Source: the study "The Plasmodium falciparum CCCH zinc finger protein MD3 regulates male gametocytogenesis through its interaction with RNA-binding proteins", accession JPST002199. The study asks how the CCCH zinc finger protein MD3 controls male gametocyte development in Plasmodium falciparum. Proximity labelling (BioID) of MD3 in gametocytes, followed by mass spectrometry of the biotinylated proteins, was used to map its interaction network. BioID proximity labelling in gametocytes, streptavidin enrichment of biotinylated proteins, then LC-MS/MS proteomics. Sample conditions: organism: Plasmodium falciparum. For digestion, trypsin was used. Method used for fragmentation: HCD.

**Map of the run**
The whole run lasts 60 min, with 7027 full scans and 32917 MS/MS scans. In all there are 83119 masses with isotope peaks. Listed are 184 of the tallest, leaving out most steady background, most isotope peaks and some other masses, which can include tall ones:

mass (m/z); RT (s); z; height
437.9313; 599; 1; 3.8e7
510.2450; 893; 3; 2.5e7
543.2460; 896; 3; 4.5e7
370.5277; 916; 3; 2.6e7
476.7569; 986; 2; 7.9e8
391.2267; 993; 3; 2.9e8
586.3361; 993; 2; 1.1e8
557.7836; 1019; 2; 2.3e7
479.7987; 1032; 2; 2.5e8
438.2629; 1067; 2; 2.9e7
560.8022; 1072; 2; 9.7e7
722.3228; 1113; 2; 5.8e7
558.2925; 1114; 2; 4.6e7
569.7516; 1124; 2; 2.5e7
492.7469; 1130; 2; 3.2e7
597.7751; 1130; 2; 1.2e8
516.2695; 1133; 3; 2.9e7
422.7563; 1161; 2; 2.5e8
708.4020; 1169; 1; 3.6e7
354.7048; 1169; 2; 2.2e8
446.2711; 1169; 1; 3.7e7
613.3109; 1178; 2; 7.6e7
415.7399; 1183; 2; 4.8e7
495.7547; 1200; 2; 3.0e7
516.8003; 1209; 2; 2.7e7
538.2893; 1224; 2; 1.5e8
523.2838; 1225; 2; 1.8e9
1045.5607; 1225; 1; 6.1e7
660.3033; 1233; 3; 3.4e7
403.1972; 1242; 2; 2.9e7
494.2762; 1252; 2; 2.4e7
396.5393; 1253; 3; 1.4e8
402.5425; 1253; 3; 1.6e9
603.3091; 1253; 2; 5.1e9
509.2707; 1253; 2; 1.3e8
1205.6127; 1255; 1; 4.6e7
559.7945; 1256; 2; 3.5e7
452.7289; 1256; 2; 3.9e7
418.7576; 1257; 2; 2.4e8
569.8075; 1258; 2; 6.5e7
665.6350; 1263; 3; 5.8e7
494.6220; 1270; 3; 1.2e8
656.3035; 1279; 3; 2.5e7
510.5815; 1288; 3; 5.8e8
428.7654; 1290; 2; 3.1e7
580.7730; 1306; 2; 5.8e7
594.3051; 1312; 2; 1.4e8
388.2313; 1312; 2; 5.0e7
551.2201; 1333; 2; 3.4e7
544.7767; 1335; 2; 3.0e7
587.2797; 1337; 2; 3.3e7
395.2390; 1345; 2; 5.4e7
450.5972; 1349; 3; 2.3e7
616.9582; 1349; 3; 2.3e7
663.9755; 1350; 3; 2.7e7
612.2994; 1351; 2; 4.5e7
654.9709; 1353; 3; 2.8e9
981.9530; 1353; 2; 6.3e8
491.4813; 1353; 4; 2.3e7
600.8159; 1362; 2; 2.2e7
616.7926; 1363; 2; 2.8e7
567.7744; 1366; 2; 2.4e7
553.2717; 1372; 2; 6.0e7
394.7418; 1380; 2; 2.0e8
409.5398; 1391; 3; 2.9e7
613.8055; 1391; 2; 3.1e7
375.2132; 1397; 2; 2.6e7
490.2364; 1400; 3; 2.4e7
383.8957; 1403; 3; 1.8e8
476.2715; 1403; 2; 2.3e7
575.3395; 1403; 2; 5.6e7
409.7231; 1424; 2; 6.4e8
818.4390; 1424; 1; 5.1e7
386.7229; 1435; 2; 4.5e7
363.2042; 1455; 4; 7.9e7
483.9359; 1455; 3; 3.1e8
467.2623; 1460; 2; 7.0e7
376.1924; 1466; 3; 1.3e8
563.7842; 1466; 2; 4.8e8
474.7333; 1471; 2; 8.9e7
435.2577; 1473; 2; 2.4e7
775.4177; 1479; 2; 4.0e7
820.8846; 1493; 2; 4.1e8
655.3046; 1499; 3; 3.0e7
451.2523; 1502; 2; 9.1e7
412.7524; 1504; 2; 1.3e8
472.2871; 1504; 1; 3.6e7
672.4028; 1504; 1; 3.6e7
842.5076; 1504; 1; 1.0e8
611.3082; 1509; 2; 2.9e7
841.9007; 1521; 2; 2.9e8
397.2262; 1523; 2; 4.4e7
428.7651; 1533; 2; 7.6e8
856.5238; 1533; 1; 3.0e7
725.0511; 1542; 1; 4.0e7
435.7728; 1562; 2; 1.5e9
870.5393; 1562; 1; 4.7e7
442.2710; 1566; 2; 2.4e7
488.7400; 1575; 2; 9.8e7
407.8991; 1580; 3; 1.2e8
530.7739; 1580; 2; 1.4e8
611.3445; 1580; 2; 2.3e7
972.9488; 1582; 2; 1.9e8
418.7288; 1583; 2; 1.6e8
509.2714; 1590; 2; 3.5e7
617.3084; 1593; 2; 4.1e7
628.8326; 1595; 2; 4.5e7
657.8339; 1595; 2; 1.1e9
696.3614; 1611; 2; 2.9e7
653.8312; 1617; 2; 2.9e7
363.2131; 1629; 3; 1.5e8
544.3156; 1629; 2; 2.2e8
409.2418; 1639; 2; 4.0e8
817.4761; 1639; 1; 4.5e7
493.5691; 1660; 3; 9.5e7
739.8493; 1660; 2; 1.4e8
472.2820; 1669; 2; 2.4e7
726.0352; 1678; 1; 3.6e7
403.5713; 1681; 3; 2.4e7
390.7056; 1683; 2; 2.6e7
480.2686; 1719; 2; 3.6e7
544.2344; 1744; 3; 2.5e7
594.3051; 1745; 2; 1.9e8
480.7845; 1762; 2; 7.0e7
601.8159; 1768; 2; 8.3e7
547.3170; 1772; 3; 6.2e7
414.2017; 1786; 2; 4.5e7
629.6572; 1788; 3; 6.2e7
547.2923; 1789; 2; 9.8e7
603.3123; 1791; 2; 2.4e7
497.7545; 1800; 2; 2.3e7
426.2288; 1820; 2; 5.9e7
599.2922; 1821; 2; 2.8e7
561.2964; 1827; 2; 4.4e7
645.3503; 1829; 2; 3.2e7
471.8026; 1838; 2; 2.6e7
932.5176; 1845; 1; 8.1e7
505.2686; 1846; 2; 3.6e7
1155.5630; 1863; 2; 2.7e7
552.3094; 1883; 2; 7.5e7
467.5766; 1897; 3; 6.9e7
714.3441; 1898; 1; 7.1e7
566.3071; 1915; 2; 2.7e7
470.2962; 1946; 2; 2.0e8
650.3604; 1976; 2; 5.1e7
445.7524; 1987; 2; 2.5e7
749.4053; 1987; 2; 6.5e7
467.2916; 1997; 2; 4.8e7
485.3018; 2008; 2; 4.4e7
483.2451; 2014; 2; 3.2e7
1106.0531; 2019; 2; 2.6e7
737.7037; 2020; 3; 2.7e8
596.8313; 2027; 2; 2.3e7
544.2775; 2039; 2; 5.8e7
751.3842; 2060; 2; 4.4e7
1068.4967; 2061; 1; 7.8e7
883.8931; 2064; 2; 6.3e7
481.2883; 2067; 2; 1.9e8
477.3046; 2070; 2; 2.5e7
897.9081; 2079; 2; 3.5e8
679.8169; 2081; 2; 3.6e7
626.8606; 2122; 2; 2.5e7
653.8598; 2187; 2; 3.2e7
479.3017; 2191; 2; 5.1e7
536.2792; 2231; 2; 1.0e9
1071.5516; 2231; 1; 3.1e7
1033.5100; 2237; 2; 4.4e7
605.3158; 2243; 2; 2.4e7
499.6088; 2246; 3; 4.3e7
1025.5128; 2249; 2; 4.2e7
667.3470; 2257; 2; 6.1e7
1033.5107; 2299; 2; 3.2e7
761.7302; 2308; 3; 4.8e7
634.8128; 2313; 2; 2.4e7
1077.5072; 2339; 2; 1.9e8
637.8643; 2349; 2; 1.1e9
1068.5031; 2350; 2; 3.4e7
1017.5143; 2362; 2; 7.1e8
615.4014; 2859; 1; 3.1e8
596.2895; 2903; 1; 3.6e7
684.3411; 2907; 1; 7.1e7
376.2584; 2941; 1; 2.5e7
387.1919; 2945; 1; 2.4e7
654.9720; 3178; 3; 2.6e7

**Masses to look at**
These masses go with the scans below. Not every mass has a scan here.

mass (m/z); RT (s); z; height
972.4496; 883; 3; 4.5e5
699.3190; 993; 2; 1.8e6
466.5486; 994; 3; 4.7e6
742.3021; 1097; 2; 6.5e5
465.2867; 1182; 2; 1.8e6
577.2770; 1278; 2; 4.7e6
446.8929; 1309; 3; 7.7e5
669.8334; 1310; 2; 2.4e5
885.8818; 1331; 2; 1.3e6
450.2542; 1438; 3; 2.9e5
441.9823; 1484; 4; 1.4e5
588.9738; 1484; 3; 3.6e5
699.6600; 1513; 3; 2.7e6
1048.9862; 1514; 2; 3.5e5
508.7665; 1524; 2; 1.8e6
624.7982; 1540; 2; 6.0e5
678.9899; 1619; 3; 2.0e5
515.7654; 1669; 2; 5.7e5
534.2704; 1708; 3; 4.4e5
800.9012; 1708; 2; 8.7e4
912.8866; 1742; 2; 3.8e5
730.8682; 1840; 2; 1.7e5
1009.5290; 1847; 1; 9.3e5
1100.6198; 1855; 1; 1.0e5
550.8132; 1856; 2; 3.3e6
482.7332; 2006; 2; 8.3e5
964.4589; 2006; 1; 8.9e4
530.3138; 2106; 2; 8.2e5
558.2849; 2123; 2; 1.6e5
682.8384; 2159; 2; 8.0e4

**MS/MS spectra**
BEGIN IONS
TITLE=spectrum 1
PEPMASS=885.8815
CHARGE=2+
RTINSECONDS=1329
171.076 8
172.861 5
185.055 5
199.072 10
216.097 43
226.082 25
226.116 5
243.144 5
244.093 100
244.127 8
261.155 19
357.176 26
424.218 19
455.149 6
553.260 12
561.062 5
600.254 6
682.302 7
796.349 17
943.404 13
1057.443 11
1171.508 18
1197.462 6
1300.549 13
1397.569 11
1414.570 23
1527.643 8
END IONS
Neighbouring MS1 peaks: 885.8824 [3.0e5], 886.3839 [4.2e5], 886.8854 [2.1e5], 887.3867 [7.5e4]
Peptide: NEINENNFNEEYNK - 99%
Ion assignments:
ion	m/z
b2	244.093
a2	216.097
b3	357.176
b2-18	226.082
y11	1414.570
y2	261.155
y3	424.218
y9	1171.508
y6	796.349
y7	943.404
y10	1300.549
y4	553.260
y11-17	1397.569
y8	1057.443
y2-17	244.127
y12	1527.643
y5	682.302
b5	600.254
y2-18	243.144

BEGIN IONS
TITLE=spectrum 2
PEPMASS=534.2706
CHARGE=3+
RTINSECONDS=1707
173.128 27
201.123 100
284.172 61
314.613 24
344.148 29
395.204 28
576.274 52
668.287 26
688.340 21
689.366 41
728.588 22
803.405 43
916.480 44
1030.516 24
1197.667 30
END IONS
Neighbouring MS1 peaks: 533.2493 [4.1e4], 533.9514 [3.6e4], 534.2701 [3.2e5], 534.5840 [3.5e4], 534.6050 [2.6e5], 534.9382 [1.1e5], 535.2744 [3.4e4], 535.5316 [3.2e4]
Peptide: IDDINNLNIYEHK - 99%
Ion assignments:
ion	m/z
a2	201.123
y2	284.172
y4	576.274
y7	916.480
y6	803.405
y5	689.366
b3	344.148
y3-18	395.204
b6-17	668.287
y8	1030.516

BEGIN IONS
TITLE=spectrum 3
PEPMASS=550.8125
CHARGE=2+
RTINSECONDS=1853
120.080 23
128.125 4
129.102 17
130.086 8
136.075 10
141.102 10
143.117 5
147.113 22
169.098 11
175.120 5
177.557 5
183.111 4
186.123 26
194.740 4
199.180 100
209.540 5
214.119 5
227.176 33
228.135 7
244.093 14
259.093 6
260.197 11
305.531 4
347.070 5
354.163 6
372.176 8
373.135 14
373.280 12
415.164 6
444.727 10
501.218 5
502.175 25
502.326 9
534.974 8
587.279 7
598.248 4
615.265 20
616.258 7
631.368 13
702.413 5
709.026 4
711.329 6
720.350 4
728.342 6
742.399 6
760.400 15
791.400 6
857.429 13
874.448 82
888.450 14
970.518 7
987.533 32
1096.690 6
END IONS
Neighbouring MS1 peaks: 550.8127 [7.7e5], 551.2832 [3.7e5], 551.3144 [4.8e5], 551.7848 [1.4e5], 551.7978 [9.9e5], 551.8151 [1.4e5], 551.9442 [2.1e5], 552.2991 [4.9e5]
Peptide: ILNEEELLK - 99%
Ion assignments:
ion	m/z
a2	199.180
y7	874.448
b2	227.176
y8	987.533
internal-NEEE	502.175
y1	147.113
y1-18	129.102
y6	760.400
internal-NE	244.093
internal-NEE	373.135
y7-17	857.429
y5	631.368
y3	373.280
y2	260.197
y4	502.326
y1-17	130.086
internal-EEL	372.176
y8-17	970.518
internal-LN	228.135
y6-18	742.399
internal-EEL-18	354.163
b6-17	711.329
internal-EE	259.093
b6	728.342
internal-EEEL	501.218

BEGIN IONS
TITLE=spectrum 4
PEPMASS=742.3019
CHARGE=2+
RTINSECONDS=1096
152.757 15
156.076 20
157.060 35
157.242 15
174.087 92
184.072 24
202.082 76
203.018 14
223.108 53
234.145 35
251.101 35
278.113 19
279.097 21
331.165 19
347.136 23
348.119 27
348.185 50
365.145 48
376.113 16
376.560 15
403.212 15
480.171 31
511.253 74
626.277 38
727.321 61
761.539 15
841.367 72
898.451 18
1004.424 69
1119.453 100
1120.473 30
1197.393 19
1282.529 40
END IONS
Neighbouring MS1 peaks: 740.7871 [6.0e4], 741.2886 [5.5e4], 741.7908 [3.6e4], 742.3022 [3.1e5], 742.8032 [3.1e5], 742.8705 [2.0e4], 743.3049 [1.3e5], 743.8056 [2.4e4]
Peptide: NSYDYNTDYNSK - 99%
Ion assignments:
ion	m/z
y9	1119.453
a2	174.087
b2	202.082
y4	511.253
y7	841.367
y8	1004.424
y6	727.321
internal-SY-28	223.108
y3	348.185
b3	365.145
y10	1282.529
y5	626.277
y2	234.145
internal-SY	251.101
b4	480.171
b3-17	348.119
b2-18	184.072
b3-18	347.136
internal-YD	279.097
y3-17	331.165
internal-YN	278.113

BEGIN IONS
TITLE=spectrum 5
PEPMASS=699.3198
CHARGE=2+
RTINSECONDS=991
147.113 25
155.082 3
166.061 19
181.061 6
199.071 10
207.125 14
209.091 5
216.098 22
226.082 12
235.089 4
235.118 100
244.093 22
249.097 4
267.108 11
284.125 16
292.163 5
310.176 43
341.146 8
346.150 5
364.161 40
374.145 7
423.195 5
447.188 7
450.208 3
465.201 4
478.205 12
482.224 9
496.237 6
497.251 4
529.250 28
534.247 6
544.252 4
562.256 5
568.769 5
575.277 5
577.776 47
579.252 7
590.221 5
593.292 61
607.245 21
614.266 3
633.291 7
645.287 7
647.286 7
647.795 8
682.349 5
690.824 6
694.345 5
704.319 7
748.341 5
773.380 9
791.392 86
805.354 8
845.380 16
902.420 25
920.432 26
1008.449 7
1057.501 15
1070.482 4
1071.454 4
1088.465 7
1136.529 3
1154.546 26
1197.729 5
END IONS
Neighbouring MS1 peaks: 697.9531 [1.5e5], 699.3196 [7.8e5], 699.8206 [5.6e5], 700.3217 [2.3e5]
Peptide: NEPHEPTPGEYK - 99%
Ion assignments:
ion	m/z
internal-PH	235.118
y7	791.392
y5	593.292
y10(2+)	577.776
y2	310.176
internal-EPH	364.161
y9(2+)	529.250
y10	1154.546
y8	920.432
y8-18	902.420
y1	147.113
b2	244.093
a2	216.098
b5	607.245
internal-PGE	284.125
y9	1057.501
internal-PH-28	207.125
b2-18	226.082
b4	478.205
internal-HE	267.108
y7-18	773.380
internal-PTPGE	482.224
b3	341.146
b7	805.354
internal-PTPGEY	645.287
b10	1088.465
a5	579.252
internal-PGEY	447.188
y11-18(2+)	633.291
y4	496.237
b5-17	590.221
y5-18	575.277
y2-18	292.163
y6	694.345
internal-EPH-18	346.150
y10-18(2+)	568.769
internal-HE-18	249.097
y10-18	1136.529
a4	450.208
internal-PG	155.082

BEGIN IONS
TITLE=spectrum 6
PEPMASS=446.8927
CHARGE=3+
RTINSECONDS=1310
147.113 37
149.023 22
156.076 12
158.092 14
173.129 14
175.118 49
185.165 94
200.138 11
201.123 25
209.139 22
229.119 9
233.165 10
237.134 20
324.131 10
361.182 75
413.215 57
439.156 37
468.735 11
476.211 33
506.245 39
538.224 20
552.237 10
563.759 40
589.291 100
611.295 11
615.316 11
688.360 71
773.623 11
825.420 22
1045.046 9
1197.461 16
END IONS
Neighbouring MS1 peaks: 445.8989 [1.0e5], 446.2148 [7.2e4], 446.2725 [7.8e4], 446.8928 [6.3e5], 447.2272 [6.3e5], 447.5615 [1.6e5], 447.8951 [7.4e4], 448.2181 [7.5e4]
Peptide: VIDGEHVIDGER - 99%
Ion assignments:
ion	m/z
y5	589.291
a2	185.165
y3	361.182
y6	688.360
y7(2+)	413.215
y1	175.118
y10(2+)	563.759
y9(2+)	506.245
internal-DGEH	439.156
y4	476.211
internal-ID-28	201.123
y7	825.420
internal-HV-28	209.139
internal-HV	237.134
y1-17	158.092
y11-18(2+)	611.295
internal-GEH	324.131
internal-ID	229.119

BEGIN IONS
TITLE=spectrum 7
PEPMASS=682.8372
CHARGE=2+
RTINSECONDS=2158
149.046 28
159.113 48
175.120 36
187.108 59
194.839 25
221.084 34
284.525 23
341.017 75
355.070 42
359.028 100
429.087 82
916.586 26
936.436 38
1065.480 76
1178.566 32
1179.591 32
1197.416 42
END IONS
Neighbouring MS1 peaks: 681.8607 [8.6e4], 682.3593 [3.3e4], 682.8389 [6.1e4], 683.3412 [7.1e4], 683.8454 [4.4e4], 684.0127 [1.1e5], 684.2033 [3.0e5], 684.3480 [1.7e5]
Peptide: SVIEDDW(diox)SLIR - 35% / other - 65%
Ion assignments:
ion	m/z
y8	1065.480
b2	187.108
a2	159.113
y7	936.436
y1	175.120
y9	1178.566

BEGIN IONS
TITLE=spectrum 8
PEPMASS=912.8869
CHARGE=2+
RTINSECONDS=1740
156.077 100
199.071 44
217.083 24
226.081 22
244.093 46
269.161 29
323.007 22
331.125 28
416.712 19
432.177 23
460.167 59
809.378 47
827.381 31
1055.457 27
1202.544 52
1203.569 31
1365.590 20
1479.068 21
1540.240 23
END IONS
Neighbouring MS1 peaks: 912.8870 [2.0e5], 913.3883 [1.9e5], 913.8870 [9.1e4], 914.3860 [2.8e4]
Peptide: DTNEYFNNTDENVLH - 99%
Ion assignments:
ion	m/z
y1	156.077
b4	460.167
y10	1202.544
y7-18	809.378
internal-NE	244.093
b2-18	199.071
y7	827.381
y2	269.161
b3	331.125
b2	217.083
internal-NE-18	226.081

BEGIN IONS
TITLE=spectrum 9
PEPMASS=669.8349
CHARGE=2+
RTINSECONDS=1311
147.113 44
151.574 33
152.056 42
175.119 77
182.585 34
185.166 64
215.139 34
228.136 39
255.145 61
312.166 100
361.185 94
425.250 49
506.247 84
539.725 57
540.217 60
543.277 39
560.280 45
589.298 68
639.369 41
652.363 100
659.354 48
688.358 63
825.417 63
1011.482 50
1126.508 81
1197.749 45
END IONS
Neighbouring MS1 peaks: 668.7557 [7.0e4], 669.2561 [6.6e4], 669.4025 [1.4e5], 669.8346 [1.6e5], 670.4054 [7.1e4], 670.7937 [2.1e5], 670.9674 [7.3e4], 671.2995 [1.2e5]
The same neutral mass as scan 6, at another charge and at about the same time. Recurring here: that scan's y1, y3, y5, y6, y7 and y9(2+).
Peptide: VIDGEHVIDGER - 99%
Ion assignments:
ion	m/z
y3	361.185
y9(2+)	506.247
y10	1126.508
y1	175.119
y5	589.298
a2	185.166
y6	688.358
y7	825.417
y9	1011.482

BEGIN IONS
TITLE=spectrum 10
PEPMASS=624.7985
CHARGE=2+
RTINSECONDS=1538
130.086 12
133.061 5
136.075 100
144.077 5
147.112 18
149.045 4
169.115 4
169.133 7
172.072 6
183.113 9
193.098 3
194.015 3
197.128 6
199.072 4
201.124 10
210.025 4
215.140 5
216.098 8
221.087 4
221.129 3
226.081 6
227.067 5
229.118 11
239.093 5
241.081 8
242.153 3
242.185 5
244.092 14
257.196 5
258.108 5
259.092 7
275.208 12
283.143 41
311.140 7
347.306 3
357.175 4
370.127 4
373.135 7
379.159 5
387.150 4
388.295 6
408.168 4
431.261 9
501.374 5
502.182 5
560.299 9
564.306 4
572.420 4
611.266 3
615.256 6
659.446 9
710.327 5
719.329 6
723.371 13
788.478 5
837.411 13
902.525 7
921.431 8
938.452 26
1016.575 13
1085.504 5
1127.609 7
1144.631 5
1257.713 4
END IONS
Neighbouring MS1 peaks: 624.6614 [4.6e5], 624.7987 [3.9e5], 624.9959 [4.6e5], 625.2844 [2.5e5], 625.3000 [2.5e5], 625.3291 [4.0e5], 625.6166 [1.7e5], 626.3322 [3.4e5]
Peptide: YFTNYENGIK - 99%
Ion assignments:
ion	m/z
imm(Y)	136.075
a2	283.143
y8	938.452
y1	147.112
internal-EN	244.092
y7	837.411
y6	723.371
y1-17	130.086
y4	431.261
y5	560.299
internal-TN	216.098
y8-17	921.431
b2	311.140
internal-EN-18	226.081
internal-NG	172.072
y2-18	242.185
internal-TNY	379.159
internal-NG-28	144.077

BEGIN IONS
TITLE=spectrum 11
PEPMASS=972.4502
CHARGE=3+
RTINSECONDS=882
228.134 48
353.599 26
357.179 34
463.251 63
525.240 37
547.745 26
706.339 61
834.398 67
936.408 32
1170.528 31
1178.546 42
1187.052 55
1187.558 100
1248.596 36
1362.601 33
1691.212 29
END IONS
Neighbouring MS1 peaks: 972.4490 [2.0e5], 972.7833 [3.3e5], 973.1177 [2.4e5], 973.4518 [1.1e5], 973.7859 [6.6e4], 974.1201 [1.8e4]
Peptide: GEVQEPNQANKETQNNSNVQQDSQTK - 60% / other - 40%
Ion assignments:
ion	m/z
y21(2+)+i	1187.558
y7	834.398
y4	463.251
y6	706.339
y21(2+)	1187.052
internal-VQ	228.134
b11-17	1178.546
b5-18	525.240
y11	1248.596
internal-EVQ	357.179
y12	1362.601
b9-17	936.408

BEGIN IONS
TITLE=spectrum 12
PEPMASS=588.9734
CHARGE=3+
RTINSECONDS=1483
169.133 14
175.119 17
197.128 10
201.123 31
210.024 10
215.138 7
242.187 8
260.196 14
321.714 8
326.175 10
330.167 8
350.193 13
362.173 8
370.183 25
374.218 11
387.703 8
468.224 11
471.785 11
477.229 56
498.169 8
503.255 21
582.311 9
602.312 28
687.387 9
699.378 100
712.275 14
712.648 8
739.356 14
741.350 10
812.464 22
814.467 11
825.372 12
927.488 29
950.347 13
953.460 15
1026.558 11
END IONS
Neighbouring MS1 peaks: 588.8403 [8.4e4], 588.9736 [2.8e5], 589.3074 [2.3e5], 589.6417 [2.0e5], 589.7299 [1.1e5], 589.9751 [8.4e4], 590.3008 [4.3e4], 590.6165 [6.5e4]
Peptide: KIC(cam)AEHVDIPVEAQR - 99%
Ion assignments:
ion	m/z
y6	699.378
b8(2+)	477.229
y8	927.488
b6(2+)	370.183
y7	812.464
y4	503.255
y1	175.119
b8	953.460
internal-PV-28	169.133
b6	739.356
y6(2+)	350.193
y9	1026.558
b8-18(2+)	468.224
y3	374.218
internal-PV	197.128
y10(2+)	582.311
b2	242.187

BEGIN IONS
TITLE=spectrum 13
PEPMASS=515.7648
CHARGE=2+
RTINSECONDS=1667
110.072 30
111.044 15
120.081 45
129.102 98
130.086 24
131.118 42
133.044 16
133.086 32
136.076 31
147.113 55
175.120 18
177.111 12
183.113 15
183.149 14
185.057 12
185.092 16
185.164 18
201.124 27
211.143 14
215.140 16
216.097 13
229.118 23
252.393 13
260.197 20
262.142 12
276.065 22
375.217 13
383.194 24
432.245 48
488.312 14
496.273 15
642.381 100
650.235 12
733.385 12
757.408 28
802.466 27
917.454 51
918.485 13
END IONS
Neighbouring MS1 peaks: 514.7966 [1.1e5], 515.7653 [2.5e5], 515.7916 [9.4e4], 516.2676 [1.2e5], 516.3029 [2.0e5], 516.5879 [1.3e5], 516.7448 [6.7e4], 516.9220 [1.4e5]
Peptide: IC(cam)DPIGLDK - 99%
Ion assignments:
ion	m/z
y6	642.381
y1-18	129.102
y1	147.113
y4	432.245
y7	757.408
internal-DPIG	383.194
y1-17	130.086
imm(C(cam))	133.044
internal-PIGLD	496.273
y2	262.142

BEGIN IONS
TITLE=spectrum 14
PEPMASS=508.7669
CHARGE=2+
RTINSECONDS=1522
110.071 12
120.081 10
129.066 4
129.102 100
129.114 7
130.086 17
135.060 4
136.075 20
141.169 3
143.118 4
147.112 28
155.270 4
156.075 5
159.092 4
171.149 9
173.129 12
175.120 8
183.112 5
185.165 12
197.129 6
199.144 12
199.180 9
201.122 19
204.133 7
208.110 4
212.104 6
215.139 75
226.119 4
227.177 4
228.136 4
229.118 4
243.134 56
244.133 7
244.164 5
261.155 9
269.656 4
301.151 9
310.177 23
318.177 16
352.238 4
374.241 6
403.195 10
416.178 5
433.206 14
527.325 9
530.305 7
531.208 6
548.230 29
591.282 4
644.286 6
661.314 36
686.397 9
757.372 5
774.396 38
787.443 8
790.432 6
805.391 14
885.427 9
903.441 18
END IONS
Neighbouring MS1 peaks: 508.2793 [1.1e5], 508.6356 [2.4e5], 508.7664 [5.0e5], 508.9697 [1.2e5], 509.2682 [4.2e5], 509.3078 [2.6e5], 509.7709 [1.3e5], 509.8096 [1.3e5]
Peptide: IEILDDNGK - 99%
Ion assignments:
ion	m/z
y1-18	129.102
a2	215.139
b2	243.134
y7	774.396
y6	661.314
y5	548.230
y1	147.112
internal-LD-28	201.122
y8	903.441
y1-17	130.086
y3	318.177
y4	433.206
internal-IL-28	199.180
y8-18	885.427
y3-17	301.151
y2	204.133
y5-17	531.208
y6-17	644.286
y4-17	416.178
y7-17	757.372
internal-IL	227.177
internal-LD	229.118

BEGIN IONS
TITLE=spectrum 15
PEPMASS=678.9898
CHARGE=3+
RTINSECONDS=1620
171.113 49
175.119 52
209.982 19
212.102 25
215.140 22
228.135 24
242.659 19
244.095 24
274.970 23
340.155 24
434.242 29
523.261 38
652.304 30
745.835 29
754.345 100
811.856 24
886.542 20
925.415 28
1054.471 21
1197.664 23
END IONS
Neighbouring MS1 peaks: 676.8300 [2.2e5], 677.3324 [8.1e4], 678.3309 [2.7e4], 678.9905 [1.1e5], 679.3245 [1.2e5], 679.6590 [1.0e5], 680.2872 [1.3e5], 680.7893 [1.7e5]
Peptide: GLELDPNNKEC(cam)LEGYQR - 99%
Ion assignments:
ion	m/z
y12(2+)	754.345
y1	175.119
b2	171.113
y4	523.261
y5	652.304
y12-17(2+)	745.835
y7	925.415
internal-PN	212.102
y13(2+)	811.856
y8	1054.471

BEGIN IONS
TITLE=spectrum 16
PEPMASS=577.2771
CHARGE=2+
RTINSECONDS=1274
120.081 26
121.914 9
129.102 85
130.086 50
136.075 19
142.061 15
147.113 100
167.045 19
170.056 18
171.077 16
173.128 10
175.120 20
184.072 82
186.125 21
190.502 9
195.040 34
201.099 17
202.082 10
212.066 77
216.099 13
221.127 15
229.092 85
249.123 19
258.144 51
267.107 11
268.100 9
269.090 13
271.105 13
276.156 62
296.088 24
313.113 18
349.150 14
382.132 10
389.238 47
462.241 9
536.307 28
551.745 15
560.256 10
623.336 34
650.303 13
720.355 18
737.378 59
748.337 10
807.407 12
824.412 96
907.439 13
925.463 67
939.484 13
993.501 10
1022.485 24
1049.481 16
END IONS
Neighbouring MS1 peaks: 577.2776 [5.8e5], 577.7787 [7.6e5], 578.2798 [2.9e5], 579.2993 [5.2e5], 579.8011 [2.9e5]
Peptide: NNTSNSFLEK - 99%
Ion assignments:
ion	m/z
y1	147.113
y7	824.412
b2	229.092
y1-18	129.102
internal-SN-18	184.072
b2-17	212.066
y8	925.463
y2	276.156
y6	737.378
y2-18	258.144
y1-17	130.086
y3	389.238
y5	623.336
y4	536.307
imm(F)	120.081
y9-17	1022.485
y6-17	720.355
b3-17	313.113
a2	201.099
internal-NSF	349.150
internal-NT	216.099
y8-18	907.439
internal-SN	202.082

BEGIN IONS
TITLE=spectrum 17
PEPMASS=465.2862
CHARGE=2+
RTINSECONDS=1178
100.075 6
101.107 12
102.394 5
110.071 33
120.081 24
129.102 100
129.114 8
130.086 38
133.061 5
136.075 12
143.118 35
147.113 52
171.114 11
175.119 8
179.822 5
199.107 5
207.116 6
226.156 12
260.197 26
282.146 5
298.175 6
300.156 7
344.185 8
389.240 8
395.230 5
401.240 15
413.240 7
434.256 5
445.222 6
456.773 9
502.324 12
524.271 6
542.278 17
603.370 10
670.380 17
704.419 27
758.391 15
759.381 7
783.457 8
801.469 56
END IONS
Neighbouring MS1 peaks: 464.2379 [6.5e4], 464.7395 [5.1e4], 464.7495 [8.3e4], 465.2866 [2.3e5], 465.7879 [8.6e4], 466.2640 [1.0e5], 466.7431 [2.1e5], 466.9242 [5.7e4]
Peptide: KPTTLELK - 99%
Ion assignments:
ion	m/z
y1-18	129.102
y7	801.469
y1	147.113
y1-17	130.086
y6	704.419
y2	260.197
b6	670.380
y7(2+)	401.240
a1	101.107
b2	226.156
y4	502.324
internal-PT-28	171.114
y5	603.370
precursor-17(2+)	456.773
b7	783.457
y3	389.240
internal-PTTL	413.240
internal-PTT	300.156
internal-PTT-18	282.146
internal-PT	199.107

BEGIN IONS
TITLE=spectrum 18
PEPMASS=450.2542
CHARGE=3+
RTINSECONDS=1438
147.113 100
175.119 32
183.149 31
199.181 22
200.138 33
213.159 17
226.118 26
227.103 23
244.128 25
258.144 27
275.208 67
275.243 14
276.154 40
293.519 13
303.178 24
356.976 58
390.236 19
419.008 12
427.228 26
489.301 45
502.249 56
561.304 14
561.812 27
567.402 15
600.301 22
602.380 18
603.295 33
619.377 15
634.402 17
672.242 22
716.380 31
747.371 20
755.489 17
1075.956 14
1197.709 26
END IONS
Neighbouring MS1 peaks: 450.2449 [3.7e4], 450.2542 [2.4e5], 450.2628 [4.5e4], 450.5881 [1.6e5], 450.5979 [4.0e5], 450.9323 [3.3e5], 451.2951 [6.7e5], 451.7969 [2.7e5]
Peptide: NIKDEFLVDKK - 99%
Ion assignments:
ion	m/z
y1	147.113
y2	275.208
y4	489.301
a2	200.138
b5	600.301
b6	747.371
y3	390.236
y5	602.380
y9(2+)	561.304

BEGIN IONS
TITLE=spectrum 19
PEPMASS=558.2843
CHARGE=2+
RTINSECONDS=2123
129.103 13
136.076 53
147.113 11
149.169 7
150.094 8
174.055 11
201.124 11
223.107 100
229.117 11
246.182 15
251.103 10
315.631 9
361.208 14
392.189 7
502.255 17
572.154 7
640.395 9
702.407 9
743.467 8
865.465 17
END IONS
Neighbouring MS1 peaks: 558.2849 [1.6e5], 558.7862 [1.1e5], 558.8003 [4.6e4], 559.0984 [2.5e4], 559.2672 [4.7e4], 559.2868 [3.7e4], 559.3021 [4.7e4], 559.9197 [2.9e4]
Peptide: SYYDILDVK - 99%
Ion assignments:
ion	m/z
a2	223.107
imm(Y)	136.076
y7	865.465
y2	246.182
y3	361.208
y1-18	129.103
y1	147.113
internal-DI	229.117
internal-DI-28	201.124
b2	251.103
y6	702.407

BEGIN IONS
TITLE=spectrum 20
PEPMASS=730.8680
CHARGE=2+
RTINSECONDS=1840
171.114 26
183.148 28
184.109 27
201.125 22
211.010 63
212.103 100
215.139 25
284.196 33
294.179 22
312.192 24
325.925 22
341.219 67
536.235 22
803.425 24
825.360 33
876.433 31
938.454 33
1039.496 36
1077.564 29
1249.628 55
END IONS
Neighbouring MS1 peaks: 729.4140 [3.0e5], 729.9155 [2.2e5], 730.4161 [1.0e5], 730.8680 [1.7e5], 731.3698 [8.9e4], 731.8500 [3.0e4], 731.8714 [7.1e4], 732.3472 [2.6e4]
Peptide: PNPLTISTTEMEK - 90%
Ion assignments:
ion	m/z
b2	212.103
y11	1249.628
y9	1039.496
y8	938.454
y7	825.360
a2	184.109
internal-LT	215.139
internal-PLT	312.192
internal-IS	201.125
internal-PLT-18	294.179
y4	536.235

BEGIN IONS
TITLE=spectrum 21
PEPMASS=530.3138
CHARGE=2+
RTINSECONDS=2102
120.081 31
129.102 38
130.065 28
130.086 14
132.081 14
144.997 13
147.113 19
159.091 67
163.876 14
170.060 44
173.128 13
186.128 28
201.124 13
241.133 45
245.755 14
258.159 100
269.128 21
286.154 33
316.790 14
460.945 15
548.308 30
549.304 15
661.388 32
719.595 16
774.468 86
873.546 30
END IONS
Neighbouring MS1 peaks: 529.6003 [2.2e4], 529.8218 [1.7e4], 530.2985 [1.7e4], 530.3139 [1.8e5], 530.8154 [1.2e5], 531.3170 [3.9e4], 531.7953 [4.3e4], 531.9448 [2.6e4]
Peptide: WVLISNSIK - 99%
Ion assignments:
ion	m/z
a2	258.159
y7	774.468
imm(W)	159.091
y1-18	129.102
b2	286.154
y6	661.388
y8	873.546
y5	548.308
y1	147.113
y1-17	130.086
internal-IS	201.124
internal-IS-28	173.128

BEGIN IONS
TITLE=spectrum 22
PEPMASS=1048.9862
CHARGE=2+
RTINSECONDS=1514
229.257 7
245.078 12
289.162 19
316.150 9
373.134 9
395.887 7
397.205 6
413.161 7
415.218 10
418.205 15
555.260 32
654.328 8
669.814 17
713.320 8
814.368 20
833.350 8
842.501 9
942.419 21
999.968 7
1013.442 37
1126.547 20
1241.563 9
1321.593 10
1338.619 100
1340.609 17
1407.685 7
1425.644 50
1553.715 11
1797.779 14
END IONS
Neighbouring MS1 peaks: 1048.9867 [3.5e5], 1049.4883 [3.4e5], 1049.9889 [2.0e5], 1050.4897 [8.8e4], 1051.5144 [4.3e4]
Peptide: VSIDEQSPDIAQC(cam)VHENR - 99%
Ion assignments:
ion	m/z
y11	1338.619
y12	1425.644
y8	1013.442
y4	555.260
y7	942.419
y9	1126.547
y6	814.368
y2	289.162
y11(2+)	669.814
y3	418.205
y15	1797.779
internal-DE	245.078
y13	1553.715
y11-17	1321.593
b4	415.218
y10	1241.563
internal-DEQ	373.134
internal-SID	316.150
y5	654.328
y12(2+)	713.320
b4-18	397.205

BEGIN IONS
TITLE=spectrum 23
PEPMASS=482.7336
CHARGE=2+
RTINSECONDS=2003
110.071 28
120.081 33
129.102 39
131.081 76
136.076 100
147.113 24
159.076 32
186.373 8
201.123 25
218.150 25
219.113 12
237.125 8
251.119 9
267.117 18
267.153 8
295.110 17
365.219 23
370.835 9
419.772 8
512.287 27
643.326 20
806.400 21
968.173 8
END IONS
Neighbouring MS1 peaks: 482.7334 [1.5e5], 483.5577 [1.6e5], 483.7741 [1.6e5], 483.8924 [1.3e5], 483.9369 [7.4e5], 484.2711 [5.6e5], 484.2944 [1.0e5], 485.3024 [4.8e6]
Peptide: SAYMFFAK - 99%
Ion assignments:
ion	m/z
imm(Y)	136.076
a2	131.081
y1-18	129.102
imm(F)	120.081
b2	159.076
y4	512.287
y2-17	201.123
y2	218.150
y1	147.113
y3	365.219
y5	643.326
internal-YM-28	267.117
internal-YM	295.110
internal-FA	219.113

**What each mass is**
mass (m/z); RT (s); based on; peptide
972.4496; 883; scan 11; GEVQEPNQANKETQNNSNVQQDSQTK (uncertain)
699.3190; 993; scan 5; NEPHEPTPGEYK
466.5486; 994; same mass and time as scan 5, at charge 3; NEPHEPTPGEYK
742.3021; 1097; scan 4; NSYDYNTDYNSK
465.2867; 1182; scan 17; KPTTLELK
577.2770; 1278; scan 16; NNTSNSFLEK
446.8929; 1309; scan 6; VIDGEHVIDGER
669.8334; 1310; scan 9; VIDGEHVIDGER
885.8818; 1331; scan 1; NEINENNFNEEYNK
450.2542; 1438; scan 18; NIKDEFLVDKK
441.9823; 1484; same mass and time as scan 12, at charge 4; KIC(cam)AEHVDIPVEAQR
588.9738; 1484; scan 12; KIC(cam)AEHVDIPVEAQR
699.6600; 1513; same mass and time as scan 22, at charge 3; VSIDEQSPDIAQC(cam)VHENR
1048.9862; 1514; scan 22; VSIDEQSPDIAQC(cam)VHENR
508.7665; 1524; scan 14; IEILDDNGK
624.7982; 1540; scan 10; YFTNYENGIK
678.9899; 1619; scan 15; GLELDPNNKEC(cam)LEGYQR
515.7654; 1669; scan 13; IC(cam)DPIGLDK
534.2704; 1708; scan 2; IDDINNLNIYEHK
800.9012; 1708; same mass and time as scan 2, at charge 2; IDDINNLNIYEHK
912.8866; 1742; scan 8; DTNEYFNNTDENVLH
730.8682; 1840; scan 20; PNPLTISTTEMEK
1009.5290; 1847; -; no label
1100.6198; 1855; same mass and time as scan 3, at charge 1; ILNEEELLK
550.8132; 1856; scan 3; ILNEEELLK
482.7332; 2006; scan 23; SAYMFFAK
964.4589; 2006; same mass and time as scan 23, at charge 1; SAYMFFAK
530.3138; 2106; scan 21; WVLISNSIK
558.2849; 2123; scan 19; SYYDILDVK
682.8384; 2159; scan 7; SVIEDDW(diox)SLIR (only a guess)